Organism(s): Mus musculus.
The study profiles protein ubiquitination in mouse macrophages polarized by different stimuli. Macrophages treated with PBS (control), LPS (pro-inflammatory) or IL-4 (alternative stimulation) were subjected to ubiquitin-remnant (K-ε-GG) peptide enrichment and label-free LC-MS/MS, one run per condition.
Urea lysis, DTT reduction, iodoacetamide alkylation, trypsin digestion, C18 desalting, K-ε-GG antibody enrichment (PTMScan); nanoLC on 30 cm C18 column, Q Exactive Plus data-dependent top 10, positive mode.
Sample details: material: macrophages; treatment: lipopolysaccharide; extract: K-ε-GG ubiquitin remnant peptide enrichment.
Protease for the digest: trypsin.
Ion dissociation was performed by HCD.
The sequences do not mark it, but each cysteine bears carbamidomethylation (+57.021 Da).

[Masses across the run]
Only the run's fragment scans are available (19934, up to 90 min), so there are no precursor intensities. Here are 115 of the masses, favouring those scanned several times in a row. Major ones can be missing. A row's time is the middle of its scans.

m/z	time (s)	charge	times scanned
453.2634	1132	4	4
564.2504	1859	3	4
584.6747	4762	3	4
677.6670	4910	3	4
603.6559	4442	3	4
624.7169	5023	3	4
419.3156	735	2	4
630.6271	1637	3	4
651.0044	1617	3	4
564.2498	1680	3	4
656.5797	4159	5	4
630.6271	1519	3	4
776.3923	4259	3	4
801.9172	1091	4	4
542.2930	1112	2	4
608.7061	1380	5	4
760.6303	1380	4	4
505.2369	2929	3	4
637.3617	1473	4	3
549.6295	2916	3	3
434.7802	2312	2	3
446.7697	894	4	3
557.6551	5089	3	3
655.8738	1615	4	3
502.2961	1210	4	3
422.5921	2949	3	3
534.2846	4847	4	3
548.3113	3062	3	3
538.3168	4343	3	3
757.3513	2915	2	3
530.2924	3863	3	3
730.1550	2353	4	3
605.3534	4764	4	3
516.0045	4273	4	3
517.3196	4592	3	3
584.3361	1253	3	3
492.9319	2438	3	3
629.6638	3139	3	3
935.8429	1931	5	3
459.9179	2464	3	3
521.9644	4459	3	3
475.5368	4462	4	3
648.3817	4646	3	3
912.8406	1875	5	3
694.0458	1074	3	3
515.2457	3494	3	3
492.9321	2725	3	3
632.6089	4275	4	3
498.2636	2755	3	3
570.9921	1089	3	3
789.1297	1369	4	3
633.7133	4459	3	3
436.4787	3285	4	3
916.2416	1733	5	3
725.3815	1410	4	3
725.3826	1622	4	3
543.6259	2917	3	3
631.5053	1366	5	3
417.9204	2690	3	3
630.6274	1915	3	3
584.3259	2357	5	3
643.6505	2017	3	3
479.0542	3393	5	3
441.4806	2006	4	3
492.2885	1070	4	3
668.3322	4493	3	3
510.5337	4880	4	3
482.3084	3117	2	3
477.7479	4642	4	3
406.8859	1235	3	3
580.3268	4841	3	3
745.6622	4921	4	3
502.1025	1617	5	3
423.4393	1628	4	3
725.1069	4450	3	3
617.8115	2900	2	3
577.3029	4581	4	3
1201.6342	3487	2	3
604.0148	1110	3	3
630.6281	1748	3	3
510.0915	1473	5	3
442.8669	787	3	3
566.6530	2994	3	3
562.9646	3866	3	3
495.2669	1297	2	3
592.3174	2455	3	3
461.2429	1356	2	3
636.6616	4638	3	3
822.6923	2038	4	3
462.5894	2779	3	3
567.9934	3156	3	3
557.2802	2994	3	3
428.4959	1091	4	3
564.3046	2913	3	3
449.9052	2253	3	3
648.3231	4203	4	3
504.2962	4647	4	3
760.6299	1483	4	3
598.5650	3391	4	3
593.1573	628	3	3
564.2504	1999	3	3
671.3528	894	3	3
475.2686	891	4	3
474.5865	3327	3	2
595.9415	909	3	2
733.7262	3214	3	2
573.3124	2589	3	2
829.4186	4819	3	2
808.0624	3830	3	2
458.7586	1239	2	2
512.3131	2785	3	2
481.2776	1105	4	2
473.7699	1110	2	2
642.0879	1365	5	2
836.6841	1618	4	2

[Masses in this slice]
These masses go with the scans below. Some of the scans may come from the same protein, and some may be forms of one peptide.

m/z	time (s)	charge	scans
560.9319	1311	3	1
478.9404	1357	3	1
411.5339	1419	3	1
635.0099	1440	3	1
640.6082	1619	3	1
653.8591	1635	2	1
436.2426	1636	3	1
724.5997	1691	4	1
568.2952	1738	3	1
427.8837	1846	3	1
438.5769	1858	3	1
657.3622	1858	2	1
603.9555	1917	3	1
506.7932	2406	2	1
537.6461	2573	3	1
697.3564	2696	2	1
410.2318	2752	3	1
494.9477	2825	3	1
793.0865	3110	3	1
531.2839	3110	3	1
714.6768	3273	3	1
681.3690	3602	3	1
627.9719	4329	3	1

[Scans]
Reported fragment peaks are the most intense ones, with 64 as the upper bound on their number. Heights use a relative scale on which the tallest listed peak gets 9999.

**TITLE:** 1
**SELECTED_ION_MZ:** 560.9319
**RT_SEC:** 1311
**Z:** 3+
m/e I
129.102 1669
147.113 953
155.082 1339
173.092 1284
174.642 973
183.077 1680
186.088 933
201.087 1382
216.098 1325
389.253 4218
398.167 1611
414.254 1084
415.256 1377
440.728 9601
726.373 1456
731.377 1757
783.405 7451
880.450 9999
Peak identities: y1-H2O 129.102, y1 147.113, internal PG 155.082, a2 173.092, b2-H2O 183.077, internal AN 186.088, b2 201.087, internal SQ 216.098, y2 389.253, b4-H2O 398.167, y7 2+ 440.728, y5 726.373, y6 783.405, y7 880.450
Best match: EASQEANAPGSSYK[+114.0429]K
P(correct): 0.90
Also possible: -

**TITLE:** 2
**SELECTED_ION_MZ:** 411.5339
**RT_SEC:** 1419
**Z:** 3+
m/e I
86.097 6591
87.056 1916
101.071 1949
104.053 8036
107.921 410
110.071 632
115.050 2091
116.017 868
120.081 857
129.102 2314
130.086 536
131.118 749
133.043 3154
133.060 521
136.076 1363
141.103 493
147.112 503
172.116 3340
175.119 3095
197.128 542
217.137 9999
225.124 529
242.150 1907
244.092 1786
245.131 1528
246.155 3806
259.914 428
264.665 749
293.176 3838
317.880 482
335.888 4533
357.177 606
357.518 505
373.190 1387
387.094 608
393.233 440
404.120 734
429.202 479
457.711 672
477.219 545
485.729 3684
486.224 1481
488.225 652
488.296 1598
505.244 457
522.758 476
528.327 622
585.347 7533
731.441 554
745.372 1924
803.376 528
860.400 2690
Peak identities: imm(L/I) 86.097, imm(Q) 101.071, imm(M) 104.053, imm(C(cam)) 133.043, y1 175.119, a2 217.137, internal LQ 242.150, internal QD 244.092, b2 245.131, y2 246.155, y4 2+ 293.176, internal LQD 357.177, b3 373.190, internal QDC 404.120, y7-H2O 2+ 485.729, y7-NH3 2+ 486.224, y3 488.296, y4 585.347, y5 745.372, y6 860.400
Best match: MLQDCPK[+114.0429]AR
P(correct): 0.99
Also possible: -

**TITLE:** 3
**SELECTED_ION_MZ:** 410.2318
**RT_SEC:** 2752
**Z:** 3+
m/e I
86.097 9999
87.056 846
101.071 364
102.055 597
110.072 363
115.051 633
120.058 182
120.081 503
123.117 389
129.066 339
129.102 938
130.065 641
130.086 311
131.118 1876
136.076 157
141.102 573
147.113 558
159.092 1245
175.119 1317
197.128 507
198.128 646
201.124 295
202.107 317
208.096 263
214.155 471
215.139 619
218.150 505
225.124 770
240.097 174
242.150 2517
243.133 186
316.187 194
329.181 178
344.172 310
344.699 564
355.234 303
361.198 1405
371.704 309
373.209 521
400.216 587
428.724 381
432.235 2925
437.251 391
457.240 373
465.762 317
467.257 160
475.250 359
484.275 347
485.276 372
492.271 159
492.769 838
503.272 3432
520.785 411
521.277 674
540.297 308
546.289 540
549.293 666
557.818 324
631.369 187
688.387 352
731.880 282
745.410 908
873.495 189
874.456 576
Peak identities: imm(L/I) 86.097, imm(Q) 101.071, imm(E) 102.055, imm(W) 159.092, y1 175.119, a2 214.155, internal LE-CO 215.139, b2-NH3 225.124, b2 242.150, internal LE 243.133, y2-NH3 344.172, b3 355.234, y2 361.198, y5 2+ 373.209, y6-H2O 2+ 428.724, y3 432.235, b4 484.275, y4 503.272, y8-H2O 2+ 549.293, y5 745.410, y6 874.456
Best match: LQLEK[+114.0429]AAWR
P(correct): 0.99
Also possible: -

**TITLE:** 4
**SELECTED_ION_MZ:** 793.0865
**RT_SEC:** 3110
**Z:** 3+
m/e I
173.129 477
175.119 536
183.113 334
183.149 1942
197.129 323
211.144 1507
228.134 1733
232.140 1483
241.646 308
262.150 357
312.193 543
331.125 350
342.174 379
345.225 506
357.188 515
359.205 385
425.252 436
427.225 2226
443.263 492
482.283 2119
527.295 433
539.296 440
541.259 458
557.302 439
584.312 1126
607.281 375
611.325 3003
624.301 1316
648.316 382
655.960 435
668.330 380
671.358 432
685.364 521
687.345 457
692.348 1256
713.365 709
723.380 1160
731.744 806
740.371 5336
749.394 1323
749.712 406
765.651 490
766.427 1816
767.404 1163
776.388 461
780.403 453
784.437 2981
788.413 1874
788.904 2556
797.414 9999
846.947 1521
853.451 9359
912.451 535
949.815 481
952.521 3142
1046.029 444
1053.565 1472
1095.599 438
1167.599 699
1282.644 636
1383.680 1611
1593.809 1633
Peak identities: y1 175.119, internal PL-CO 183.149, internal VP 197.129, internal PL 211.144, b2 228.134, y2 232.140, y4 2+ 241.646, internal PLT 312.193, internal TDN 331.125, b3 342.174, y3 345.225, internal NK[+114.0429] 357.188, internal K[+114.0429]TV-H2O 425.252, y7 2+ 427.225, internal K[+114.0429]TV 443.263, y4 482.283, y9 2+ 527.295, b9-H2O 2+ 539.296, internal PLTDN 541.259, internal NK[+114.0429]TV 557.302, b4 584.312, y5 611.325, b5-NH3 668.330, b5 685.364, y12 2+ 692.348, b12 2+ 713.365, y6 740.371, b6-H2O 766.427, b6-NH3 767.404, b6 784.437, y14-H2O 2+ 788.413, y14-NH3 2+ 788.904, y14 2+ 797.414, y15 2+ 846.947, y7 853.451, y8 952.521, y9 1053.565, b9 1095.599, y10 1167.599, y11 1282.644, y12 1383.680, y14 1593.809
Best match: INNK[+114.0429]TVPLTDNTVIEEHLGR
P(correct): 0.99
Also possible: -

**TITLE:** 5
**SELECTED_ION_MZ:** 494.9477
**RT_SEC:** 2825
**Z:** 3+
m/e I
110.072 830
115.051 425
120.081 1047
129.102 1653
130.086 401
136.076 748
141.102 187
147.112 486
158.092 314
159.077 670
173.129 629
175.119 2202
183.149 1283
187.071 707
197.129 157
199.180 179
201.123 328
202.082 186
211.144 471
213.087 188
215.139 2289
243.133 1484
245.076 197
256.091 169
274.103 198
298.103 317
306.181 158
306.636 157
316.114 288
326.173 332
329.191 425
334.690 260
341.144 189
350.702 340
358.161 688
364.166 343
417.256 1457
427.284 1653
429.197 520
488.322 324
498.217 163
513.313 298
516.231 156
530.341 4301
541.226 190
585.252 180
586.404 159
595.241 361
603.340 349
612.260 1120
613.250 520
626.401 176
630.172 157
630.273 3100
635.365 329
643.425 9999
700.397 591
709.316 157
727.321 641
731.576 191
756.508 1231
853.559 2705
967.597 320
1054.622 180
Peak identities: y1-NH3 158.092, internal AS 159.077, y1 175.119, internal PL-CO 183.149, internal DA 187.071, internal SN 202.082, internal PL 211.144, a2 215.139, b2 243.133, internal ED 245.076, internal DAS-H2O 256.091, internal DAS 274.103, internal EDA-H2O 298.103, internal EDA 316.114, b3 358.161, y2 417.256, y6 2+ 427.284, b4 429.197, b5-H2O 498.217, y3-NH3 513.313, b5 516.231, y3 530.341, b6-H2O 612.260, b6-NH3 613.250, y4-NH3 626.401, b6 630.273, y4 643.425, b7-H2O 709.316, b7 727.321, y5 756.508, y6 853.559, y7 967.597
Best match: IEDASNPLLLK[+114.0429]R
P(correct): 0.99
Also possible: -

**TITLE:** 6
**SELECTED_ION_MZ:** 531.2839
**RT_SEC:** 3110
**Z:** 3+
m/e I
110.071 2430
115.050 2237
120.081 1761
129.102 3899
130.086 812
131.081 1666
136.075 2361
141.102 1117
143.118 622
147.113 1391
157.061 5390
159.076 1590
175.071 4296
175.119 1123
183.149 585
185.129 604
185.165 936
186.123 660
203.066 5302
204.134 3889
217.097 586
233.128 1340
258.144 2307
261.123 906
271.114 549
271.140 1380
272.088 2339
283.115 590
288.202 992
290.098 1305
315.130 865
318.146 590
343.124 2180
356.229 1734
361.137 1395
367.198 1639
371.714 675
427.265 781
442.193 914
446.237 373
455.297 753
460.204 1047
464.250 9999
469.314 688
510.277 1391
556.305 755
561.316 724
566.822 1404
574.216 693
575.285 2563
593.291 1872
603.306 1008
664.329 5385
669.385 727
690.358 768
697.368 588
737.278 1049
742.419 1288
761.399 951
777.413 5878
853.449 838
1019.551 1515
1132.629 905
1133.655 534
Peak identities: -
Best match: not identified

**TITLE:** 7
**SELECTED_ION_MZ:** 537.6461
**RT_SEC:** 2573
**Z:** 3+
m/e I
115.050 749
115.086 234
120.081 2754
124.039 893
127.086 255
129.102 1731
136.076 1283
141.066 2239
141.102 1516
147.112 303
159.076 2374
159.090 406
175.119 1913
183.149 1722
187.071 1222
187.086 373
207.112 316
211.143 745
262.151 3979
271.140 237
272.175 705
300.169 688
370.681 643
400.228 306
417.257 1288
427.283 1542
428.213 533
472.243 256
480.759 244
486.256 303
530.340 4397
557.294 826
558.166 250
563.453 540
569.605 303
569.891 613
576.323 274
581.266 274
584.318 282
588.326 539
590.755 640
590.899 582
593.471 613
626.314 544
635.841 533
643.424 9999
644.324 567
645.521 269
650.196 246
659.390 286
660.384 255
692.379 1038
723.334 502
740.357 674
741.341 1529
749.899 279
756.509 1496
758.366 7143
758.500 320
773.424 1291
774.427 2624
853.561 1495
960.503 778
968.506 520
Relative to scan 5, the neutral mass is about 128.10 Da heavier. The peaks in common include that scan's y1, y2, y3, y4, y5, y6 and y6 2+. Shifted by that mass: that scan's b3 to 486.256 (b4 here), b4 to 557.294 (b5 here), b5 to 644.324 (b6 here), b6 to 758.366 (b7 here).
Peak identities: internal AS-H2O 141.066, internal AS 159.076, y1 175.119, internal PL-CO 183.149, internal DA 187.071, internal PL 211.143, b7-H2O 2+ 370.681, y2-NH3 400.228, y2 417.257, y6 2+ 427.283, b8 2+ 428.213, b4 486.256, y3 530.340, b5 557.294, b6-H2O 626.314, y4 643.424, b6 644.324, b7-H2O 740.357, b7-NH3 741.341, y5 756.509, b7 758.366, y6 853.561, b9 968.506
Best match: KIEDASNPLLLK[+114.0429]R
P(correct): 0.99
Also possible: -

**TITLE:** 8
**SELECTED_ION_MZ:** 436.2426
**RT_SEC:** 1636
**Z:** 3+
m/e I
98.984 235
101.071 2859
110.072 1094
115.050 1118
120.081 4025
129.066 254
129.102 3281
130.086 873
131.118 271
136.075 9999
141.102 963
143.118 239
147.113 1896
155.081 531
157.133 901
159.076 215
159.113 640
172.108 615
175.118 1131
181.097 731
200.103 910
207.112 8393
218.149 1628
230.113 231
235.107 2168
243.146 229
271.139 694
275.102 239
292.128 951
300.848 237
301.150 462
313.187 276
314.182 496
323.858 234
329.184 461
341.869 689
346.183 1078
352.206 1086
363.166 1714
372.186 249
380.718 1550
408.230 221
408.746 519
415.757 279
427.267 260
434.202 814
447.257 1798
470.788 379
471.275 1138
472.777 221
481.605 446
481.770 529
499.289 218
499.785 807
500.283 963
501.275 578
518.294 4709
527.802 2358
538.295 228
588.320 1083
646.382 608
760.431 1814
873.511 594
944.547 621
Peak identities: imm(Q) 101.071, y1-H2O 129.102, y1-NH3 130.086, imm(Y) 136.075, y1 147.113, internal QA-CO 172.108, internal QA 200.103, a2 207.112, y2 218.149, internal TQ 230.113, b2 235.107, internal YQ 292.128, internal ATQ 301.150, internal QAL 313.187, internal K[+114.0429]A 314.182, y3-NH3 329.184, b3 363.166, internal ATQA 372.186, y6 2+ 380.718, internal ALK[+114.0429] 427.267, b4 434.202, y4 447.257, y8 2+ 472.777, y5-H2O 500.283, y5 518.294, y9-H2O 2+ 527.802, y6 760.431, y7 873.511, y8 944.547
Best match: AYQALK[+114.0429]ATQAK
P(correct): 0.99
Also possible: -

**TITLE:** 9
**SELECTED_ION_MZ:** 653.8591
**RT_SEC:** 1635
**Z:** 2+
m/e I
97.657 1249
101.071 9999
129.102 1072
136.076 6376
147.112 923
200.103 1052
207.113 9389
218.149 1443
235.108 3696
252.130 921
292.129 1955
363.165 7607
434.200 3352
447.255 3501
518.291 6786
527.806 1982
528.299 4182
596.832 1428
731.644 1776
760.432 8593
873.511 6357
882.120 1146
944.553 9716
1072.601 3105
The same neutral mass as scan 8, at another charge and at about the same time. The peaks in common include scan 8's b4, y1, y2, y4, y5, y6, y7 and y8.
Peak identities: imm(Q) 101.071, y1-H2O 129.102, imm(Y) 136.076, y1 147.112, internal QA 200.103, a2 207.113, y2 218.149, b2 235.108, internal YQ 292.129, b3 363.165, b4 434.200, y4 447.255, y5 518.291, y9-H2O 2+ 527.806, y9-NH3 2+ 528.299, y6 760.432, y7 873.511, y8 944.553, y9 1072.601
Best match: AYQALK[+114.0429]ATQAK
P(correct): 0.99
Also possible: -

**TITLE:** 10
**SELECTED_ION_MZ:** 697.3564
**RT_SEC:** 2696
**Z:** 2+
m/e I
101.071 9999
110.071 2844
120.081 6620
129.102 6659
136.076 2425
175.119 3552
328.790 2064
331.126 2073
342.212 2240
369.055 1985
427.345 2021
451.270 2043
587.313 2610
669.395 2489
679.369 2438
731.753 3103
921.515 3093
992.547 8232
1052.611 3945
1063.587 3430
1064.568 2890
Peak identities: imm(Q) 101.071, imm(Y) 136.076, y1 175.119, b3 331.126, y3 451.270, y9-H2O 2+ 587.313, y5 679.369, y6 921.515, y7 992.547, y8 1063.587
Best match: DSQAAK[+114.0429]DLLYR
P(correct): 0.99
Also possible: -

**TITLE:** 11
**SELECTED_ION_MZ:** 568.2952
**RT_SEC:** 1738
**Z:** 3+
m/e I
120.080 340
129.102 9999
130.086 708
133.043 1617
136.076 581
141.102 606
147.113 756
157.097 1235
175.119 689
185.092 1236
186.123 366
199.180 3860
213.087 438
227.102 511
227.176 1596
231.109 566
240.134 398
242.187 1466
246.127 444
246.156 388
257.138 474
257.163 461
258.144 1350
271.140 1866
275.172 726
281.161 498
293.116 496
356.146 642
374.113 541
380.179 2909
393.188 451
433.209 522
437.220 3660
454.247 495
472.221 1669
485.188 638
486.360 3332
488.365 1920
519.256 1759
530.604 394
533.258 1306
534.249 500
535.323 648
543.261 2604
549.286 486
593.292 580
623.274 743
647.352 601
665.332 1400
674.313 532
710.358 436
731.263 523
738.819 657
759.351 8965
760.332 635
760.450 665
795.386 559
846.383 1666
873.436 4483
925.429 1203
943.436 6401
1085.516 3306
Peak identities: imm(F) 120.080, y1-H2O 129.102, y1-NH3 130.086, y1 147.113, b2 242.187, y2-H2O 257.163, y2-NH3 258.144, y2 275.172, internal PEE 356.146, y6 2+ 380.179, y8 2+ 472.221, internal PEEE 485.188, internal EFK[+114.0429] 519.256, y4 533.258, y9 2+ 593.292, internal KEFK[+114.0429] 647.352, y6 759.351, y12 2+ 795.386, y7 846.383, y8-H2O 925.429, y8 943.436
Best match: LKEFK[+114.0429]PSPEEEQK
P(correct): 0.95
Also possible: -

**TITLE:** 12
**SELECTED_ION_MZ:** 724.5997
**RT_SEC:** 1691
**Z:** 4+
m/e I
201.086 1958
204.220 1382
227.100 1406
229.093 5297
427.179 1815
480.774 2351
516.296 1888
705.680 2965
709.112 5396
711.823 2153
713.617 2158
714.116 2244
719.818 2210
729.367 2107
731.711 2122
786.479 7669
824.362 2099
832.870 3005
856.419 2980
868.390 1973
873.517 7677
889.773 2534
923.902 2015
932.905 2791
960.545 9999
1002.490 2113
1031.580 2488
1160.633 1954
Peak identities: internal EA 201.086, internal PE 227.100, b2 229.093, internal PEAE 427.179, y11 2+ 480.774, y12 2+ 516.296, b13 2+ 719.818, y9 786.479, b15-NH3 2+ 824.362, b15 2+ 832.870, b16 2+ 868.390, y10 873.517, y27 3+ 889.773, b17-H2O 2+ 923.902, b17 2+ 932.905, y11 960.545, y12 1031.580, y13 1160.633
Best match: NNTAK[+114.0429]NHPGSDTSPEAEASSGGGGVALKK
P(correct): 0.90
Also possible: -

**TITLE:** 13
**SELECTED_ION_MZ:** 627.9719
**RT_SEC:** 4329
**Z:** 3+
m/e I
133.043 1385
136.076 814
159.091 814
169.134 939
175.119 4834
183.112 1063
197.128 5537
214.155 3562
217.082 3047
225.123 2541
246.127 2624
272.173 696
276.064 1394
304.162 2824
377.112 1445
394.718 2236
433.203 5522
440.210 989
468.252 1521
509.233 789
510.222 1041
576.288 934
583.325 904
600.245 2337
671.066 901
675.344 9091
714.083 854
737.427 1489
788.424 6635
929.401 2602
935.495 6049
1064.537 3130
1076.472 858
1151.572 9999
Peak identities: imm(C(cam)) 133.043, y1 175.119, a2 214.155, internal TD 217.082, b2-NH3 225.123, internal DC 276.064, y2 304.162, internal TDC 377.112, y5 2+ 394.718, y3 433.203, b4-H2O 440.210, y6 2+ 468.252, y8 2+ 576.288, b5-H2O 600.245, y4 675.344, y5 788.424, b8-H2O 929.401, y6 935.495, y7 1064.537, b9-H2O 1076.472, y8 1151.572
Best match: QLTDCISEFLK[+114.0429]EER
P(correct): 0.99
Also possible: -

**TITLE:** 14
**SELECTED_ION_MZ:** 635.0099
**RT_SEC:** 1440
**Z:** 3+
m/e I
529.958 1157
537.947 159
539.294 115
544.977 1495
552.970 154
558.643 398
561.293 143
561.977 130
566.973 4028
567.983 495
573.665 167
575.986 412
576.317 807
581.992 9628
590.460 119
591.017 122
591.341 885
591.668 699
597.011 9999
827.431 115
Peak identities: -
Best match: unidentified

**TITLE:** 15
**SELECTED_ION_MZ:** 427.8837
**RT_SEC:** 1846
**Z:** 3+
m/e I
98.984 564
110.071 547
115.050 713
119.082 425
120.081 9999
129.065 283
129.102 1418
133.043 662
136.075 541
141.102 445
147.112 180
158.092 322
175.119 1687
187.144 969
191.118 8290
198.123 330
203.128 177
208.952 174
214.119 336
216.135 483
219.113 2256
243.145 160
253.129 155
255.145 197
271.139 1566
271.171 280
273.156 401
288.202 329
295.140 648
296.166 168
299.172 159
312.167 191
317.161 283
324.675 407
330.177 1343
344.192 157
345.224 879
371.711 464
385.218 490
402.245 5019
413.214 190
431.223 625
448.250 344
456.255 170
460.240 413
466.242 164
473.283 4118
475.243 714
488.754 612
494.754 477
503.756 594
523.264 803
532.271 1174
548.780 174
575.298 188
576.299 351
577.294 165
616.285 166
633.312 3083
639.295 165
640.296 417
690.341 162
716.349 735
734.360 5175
Peak identities: internal GG 115.050, imm(F) 120.081, internal AG 129.065, imm(C(cam)) 133.043, y1-NH3 158.092, y1 175.119, a2 191.118, b2 219.113, y2 288.202, internal AGGL 299.172, internal SK[+114.0429]-H2O 312.167, y6 2+ 317.161, internal SK[+114.0429] 330.177, internal K[+114.0429]T 344.192, y3 345.224, y4-NH3 385.218, y4 402.245, internal SK[+114.0429]T-H2O 413.214, internal SK[+114.0429]T 431.223, y5-NH3 456.255, y5 473.283, y8 2+ 488.754, y9-H2O 2+ 523.264, y9 2+ 532.271, y6-NH3 616.285, y6 633.312, y7-H2O 716.349, y7 734.360
Best match: AFSK[+114.0429]TCAGGLR
P(correct): 0.99
Also possible: -

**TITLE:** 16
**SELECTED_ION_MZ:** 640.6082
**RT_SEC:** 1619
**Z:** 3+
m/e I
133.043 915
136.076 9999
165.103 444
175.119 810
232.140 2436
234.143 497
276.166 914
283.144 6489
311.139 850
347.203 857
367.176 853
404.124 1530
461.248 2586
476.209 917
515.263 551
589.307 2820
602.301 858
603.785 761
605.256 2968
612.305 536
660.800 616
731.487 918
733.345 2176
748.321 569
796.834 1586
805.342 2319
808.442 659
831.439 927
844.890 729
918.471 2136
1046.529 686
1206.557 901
Peak identities: imm(C(cam)) 133.043, imm(Y) 136.076, y3-H2O 2+ 165.103, y1 175.119, y2 276.166, a2 283.144, b2 311.139, y3 347.203, internal CEN 404.124, y4 461.248, y8-NH3 2+ 515.263, y5 589.307, y9 2+ 603.785, y10 2+ 660.800, y12-NH3 2+ 796.834, y12 2+ 805.342, y6 831.439, y7 918.471, y8 1046.529, y9 1206.557
Best match: YFCENCQSK[+114.0429]QNATR
P(correct): 0.99
Also possible: -

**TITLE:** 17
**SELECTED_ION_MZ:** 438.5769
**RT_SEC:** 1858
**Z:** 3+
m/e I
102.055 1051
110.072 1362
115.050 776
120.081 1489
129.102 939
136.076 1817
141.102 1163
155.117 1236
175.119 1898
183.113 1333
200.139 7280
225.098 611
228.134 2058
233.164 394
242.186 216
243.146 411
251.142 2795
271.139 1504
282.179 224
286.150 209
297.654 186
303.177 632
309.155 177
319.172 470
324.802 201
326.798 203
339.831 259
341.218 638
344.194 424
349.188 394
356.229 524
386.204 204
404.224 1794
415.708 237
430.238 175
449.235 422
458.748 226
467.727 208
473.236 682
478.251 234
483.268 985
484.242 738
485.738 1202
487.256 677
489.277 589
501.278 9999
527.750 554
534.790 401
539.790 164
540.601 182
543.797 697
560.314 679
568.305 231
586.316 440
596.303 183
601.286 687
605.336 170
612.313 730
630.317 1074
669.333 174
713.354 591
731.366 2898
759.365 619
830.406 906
Peak identities: imm(E) 102.055, y1 175.119, a2 200.139, b2 228.134, y4 2+ 251.142, y2-NH3 286.150, y2 303.177, b3 341.218, internal K[+114.0429]T 344.194, internal LK[+114.0429] 356.229, y3 404.224, internal K[+114.0429]TE 473.236, y7-H2O 2+ 478.251, y4-H2O 483.268, y7 2+ 487.256, y4 501.278, y8-H2O 2+ 534.790, y8 2+ 543.797, internal LK[+114.0429]TE 586.316, y5-H2O 612.313, y5 630.317, y6-H2O 713.354, y6 731.366
Best match: NLLK[+114.0429]TEPTQR
P(correct): 0.99
Also possible: -

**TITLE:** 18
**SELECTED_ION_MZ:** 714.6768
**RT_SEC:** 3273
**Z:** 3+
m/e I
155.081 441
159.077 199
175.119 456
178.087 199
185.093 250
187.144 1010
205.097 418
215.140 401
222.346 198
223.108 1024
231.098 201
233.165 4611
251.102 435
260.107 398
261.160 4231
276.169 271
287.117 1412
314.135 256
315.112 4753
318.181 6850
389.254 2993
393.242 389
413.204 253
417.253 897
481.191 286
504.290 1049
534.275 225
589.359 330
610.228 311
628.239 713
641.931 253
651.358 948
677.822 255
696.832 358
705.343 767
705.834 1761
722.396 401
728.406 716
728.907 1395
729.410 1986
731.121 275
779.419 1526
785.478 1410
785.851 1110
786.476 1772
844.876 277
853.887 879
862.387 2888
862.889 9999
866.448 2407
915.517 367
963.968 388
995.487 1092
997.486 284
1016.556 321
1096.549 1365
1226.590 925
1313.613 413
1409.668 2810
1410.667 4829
Peak identities: internal PG 155.081, y1 175.119, internal PS 185.093, internal FG 205.097, internal ET 231.098, a2 233.165, b2 261.160, internal PSE 314.135, internal PGC 315.112, b3 318.181, a4 389.254, b4 417.253, y3 504.290, internal PGCPSE 628.239, y4 651.358, y12-NH3 2+ 696.832, y12 2+ 705.343, y5 722.396, y6 779.419, y15-NH3 2+ 853.887, y15 2+ 862.387, y15 2+ 13C 862.889, y7 866.448, y8 995.487, y9 1096.549, y12 1409.668, y12 13C 1410.667
Best match: LFGVPGCPSETESGAFK[+114.0429]SR with an M+2 precursor
P(correct): 0.99
Also possible: -

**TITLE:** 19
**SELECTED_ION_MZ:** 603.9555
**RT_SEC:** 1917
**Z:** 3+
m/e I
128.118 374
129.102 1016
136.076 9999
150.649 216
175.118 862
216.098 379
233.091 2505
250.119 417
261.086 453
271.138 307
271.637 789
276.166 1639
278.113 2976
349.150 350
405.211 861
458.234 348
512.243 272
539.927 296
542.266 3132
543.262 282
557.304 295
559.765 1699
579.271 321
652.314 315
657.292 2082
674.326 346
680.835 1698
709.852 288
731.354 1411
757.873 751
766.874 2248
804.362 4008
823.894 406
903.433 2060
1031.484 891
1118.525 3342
Peak identities: imm(Y) 136.076, y1 175.118, internal SQ 216.098, a2 250.119, b2-NH3 261.086, y4 2+ 271.637, y2 276.166, b2 278.113, b3 349.150, y3 405.211, internal K[+114.0429]SQ 458.234, y4 542.266, internal K[+114.0429]SQV 557.304, y9 2+ 559.765, y5 657.292, b5-H2O 674.326, y10 2+ 680.835, y11 2+ 731.354, y12-H2O 2+ 757.873, y12 2+ 766.874, y6 804.362, y13 2+ 823.894, y7 903.433, y8 1031.484, y9 1118.525
Best match: YNATK[+114.0429]SQVFDHETR
P(correct): 0.99
Also possible: -

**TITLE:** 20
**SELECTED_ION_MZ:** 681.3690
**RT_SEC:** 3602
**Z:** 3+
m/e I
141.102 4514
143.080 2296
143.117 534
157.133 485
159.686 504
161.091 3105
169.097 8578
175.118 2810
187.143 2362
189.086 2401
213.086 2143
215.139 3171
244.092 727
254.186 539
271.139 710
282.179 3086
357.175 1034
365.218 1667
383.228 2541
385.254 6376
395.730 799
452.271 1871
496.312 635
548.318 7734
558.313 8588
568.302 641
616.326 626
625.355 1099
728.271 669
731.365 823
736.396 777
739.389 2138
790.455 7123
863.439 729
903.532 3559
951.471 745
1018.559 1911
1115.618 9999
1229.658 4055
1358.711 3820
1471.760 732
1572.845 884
Peak identities: internal PA-CO 141.102, a2 161.091, internal PA 169.097, y1 175.118, internal IT-CO 187.143, b2 189.086, internal PD 213.086, internal IT 215.139, internal EN 244.092, internal PAI 282.179, b4 357.175, internal TPAI 383.228, y3 385.254, y5 2+ 395.730, y6 2+ 452.271, internal PAITL 496.312, y4 548.318, y8 2+ 558.313, internal PAITLE 625.355, internal PDIK[+114.0429]Y 731.365, y11 2+ 736.396, y5 790.455, y6 903.532, y7 1018.559, y8 1115.618, y9 1229.658, y10 1358.711, y12 1572.845
Best match: STPAITLENPDIK[+114.0429]YPLR
P(correct): 0.99
Also possible: -

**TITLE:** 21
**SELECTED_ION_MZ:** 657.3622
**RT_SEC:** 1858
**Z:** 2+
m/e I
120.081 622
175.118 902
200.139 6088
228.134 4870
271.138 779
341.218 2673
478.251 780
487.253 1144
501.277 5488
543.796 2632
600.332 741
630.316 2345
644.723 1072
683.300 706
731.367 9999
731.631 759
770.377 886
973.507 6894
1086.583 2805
The same neutral mass as scan 17, at another charge and at about the same time. The peaks in common include scan 17's b2, b3, y1, y4, y5, y6, y7 2+ and y8 2+.
Peak identities: y1 175.118, a2 200.139, b2 228.134, b3 341.218, y7-H2O 2+ 478.251, y7 2+ 487.253, y4 501.277, y8 2+ 543.796, y9 2+ 600.332, y5 630.316, y6 731.367, y7 973.507, y8 1086.583
Best match: NLLK[+114.0429]TEPTQR
P(correct): 0.99
Also possible: -

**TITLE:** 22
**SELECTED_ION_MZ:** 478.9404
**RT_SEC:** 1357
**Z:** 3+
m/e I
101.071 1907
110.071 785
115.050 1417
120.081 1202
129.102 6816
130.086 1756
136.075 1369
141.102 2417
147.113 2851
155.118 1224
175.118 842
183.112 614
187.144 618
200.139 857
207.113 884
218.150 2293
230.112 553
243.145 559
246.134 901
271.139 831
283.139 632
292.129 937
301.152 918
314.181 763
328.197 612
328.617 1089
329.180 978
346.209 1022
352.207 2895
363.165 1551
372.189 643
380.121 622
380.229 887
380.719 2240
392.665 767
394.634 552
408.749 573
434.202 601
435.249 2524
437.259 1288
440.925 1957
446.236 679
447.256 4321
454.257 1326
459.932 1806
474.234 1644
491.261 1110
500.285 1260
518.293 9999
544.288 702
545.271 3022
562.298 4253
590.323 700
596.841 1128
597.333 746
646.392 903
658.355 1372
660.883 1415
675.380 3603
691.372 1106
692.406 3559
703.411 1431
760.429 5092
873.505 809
Relative to scan 8, this peptide measures about 128.09 Da heavier. Shared peaks include scan 8's y1, y2, y4, y5, y6 and y6 2+. Shifted by that mass: that scan's b3 to 491.261 (b4 here), b4 to 562.298 (b5 here).
Peak identities: imm(Q) 101.071, y1-H2O 129.102, y1-NH3 130.086, imm(Y) 136.075, y1 147.113, b2-NH3 183.112, b2 200.139, y2 218.150, internal TQ 230.112, b4 2+ 246.134, internal ATQ-H2O 283.139, internal YQ 292.129, internal ATQ 301.152, internal K[+114.0429]A 314.181, y3-H2O 328.197, y3-NH3 329.180, y3 346.209, internal AYQ 363.165, internal ATQA 372.189, y6 2+ 380.719, internal AYQA 434.202, y7 2+ 437.259, y4 447.256, b4-NH3 474.234, b4 491.261, y5-H2O 500.285, y5 518.293, b5-H2O 544.288, b5-NH3 545.271, b5 562.298, b6-NH3 658.355, b6 675.380, y6 760.429
Best match: KAYQALK[+114.0429]ATQAK
P(correct): 0.99
Also possible: -

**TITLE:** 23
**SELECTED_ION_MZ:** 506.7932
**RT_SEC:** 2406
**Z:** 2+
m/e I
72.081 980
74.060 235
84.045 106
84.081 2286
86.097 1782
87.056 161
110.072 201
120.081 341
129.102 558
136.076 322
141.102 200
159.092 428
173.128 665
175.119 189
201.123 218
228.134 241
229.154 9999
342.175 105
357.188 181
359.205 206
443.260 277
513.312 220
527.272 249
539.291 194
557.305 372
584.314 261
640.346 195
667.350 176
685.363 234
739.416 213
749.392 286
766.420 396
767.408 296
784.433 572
Against scan 4, the neutral mass is about 1364.67 Da lighter. The peaks in common include scan 4's b2, b3, b4, b5 and b6.
Peak identities: imm(V) 72.081, imm(T) 74.060, imm(L/I) 86.097, imm(N) 87.056, internal TV-CO 173.128, internal TV 201.123, b2 228.134, y2 229.154, b3 342.175, internal NK[+114.0429] 357.188, internal K[+114.0429]TV 443.260, internal NK[+114.0429]TV 557.305, b4 584.314, b5-H2O 667.350, b5 685.363, b6-H2O 766.420, b6-NH3 767.408, b6 784.433
Best match: INNK[+114.0429]TVPL
P(correct): 0.99
Also possible: -

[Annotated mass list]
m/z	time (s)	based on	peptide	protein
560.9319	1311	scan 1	EASQEANAPGSSYK[+114.0429]K	Rbm19
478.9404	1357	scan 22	KAYQALK[+114.0429]ATQAK	Rpl7l1
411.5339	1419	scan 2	MLQDCPK[+114.0429]AR	Mapkapk2
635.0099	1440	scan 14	unknown	-
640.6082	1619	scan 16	YFCENCQSK[+114.0429]QNATR	Usp48
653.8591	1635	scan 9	AYQALK[+114.0429]ATQAK	Rpl7l1
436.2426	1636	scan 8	AYQALK[+114.0429]ATQAK	Rpl7l1
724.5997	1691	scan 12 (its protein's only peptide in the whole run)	NNTAK[+114.0429]NHPGSDTSPEAEASSGGGGVALKK	Slc7a8 (rests on one peptide)
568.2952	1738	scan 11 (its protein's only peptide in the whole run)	LKEFK[+114.0429]PSPEEEQK	Trim12c (rests on one peptide)
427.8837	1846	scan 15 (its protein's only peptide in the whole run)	AFSK[+114.0429]TCAGGLR	Mfsd5 (rests on one peptide)
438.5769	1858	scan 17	NLLK[+114.0429]TEPTQR	Mapkapk2
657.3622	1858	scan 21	NLLK[+114.0429]TEPTQR	Mapkapk2
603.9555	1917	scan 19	YNATK[+114.0429]SQVFDHETR	Rbm19
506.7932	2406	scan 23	INNK[+114.0429]TVPL	Rpl7l1
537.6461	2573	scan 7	KIEDASNPLLLK[+114.0429]R	Mapkapk2
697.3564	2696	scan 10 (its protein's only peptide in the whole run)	DSQAAK[+114.0429]DLLYR	Snx32 (rests on one peptide)
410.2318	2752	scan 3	LQLEK[+114.0429]AAWR	Usp48
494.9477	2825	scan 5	IEDASNPLLLK[+114.0429]R	Mapkapk2
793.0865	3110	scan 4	INNK[+114.0429]TVPLTDNTVIEEHLGR	Rpl7l1
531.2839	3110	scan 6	unknown	-
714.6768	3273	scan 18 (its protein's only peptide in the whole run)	LFGVPGCPSETESGAFK[+114.0429]SR with an M+2 precursor	Rusc1 (rests on one peptide)
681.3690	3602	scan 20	STPAITLENPDIK[+114.0429]YPLR	Cyb5r3
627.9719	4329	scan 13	QLTDCISEFLK[+114.0429]EER	Usp48

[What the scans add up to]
- Scans 1 and 19: 2 peptides of Probable RNA-binding protein 19 (Rbm19, Q8R3C6). These scans cover residues 481-495 and 529-542 of its 952 residues.
- Scans 2, 5, 7, 17 and 21: 4 peptides of MAP kinase-activated protein kinase 2 (Mapkapk2, P49138). These scans cover residues 80-88, 290-299 and 360-372 of its 386 residues.
- Scans 3, 13 and 16: 3 peptides of Ubiquitin carboxyl-terminal hydrolase 48 (Usp48, Q3V0C5). These scans cover residues 5-13, 248-261 and 268-281 of its 1052 residues.
- Scans 4, 8, 9, 22 and 23: 4 peptides of Large ribosomal subunit protein uL30-like 1 (Rpl7l1, Q9D8M4). These scans cover residues 22-33 and 160-179 of its 246 residues.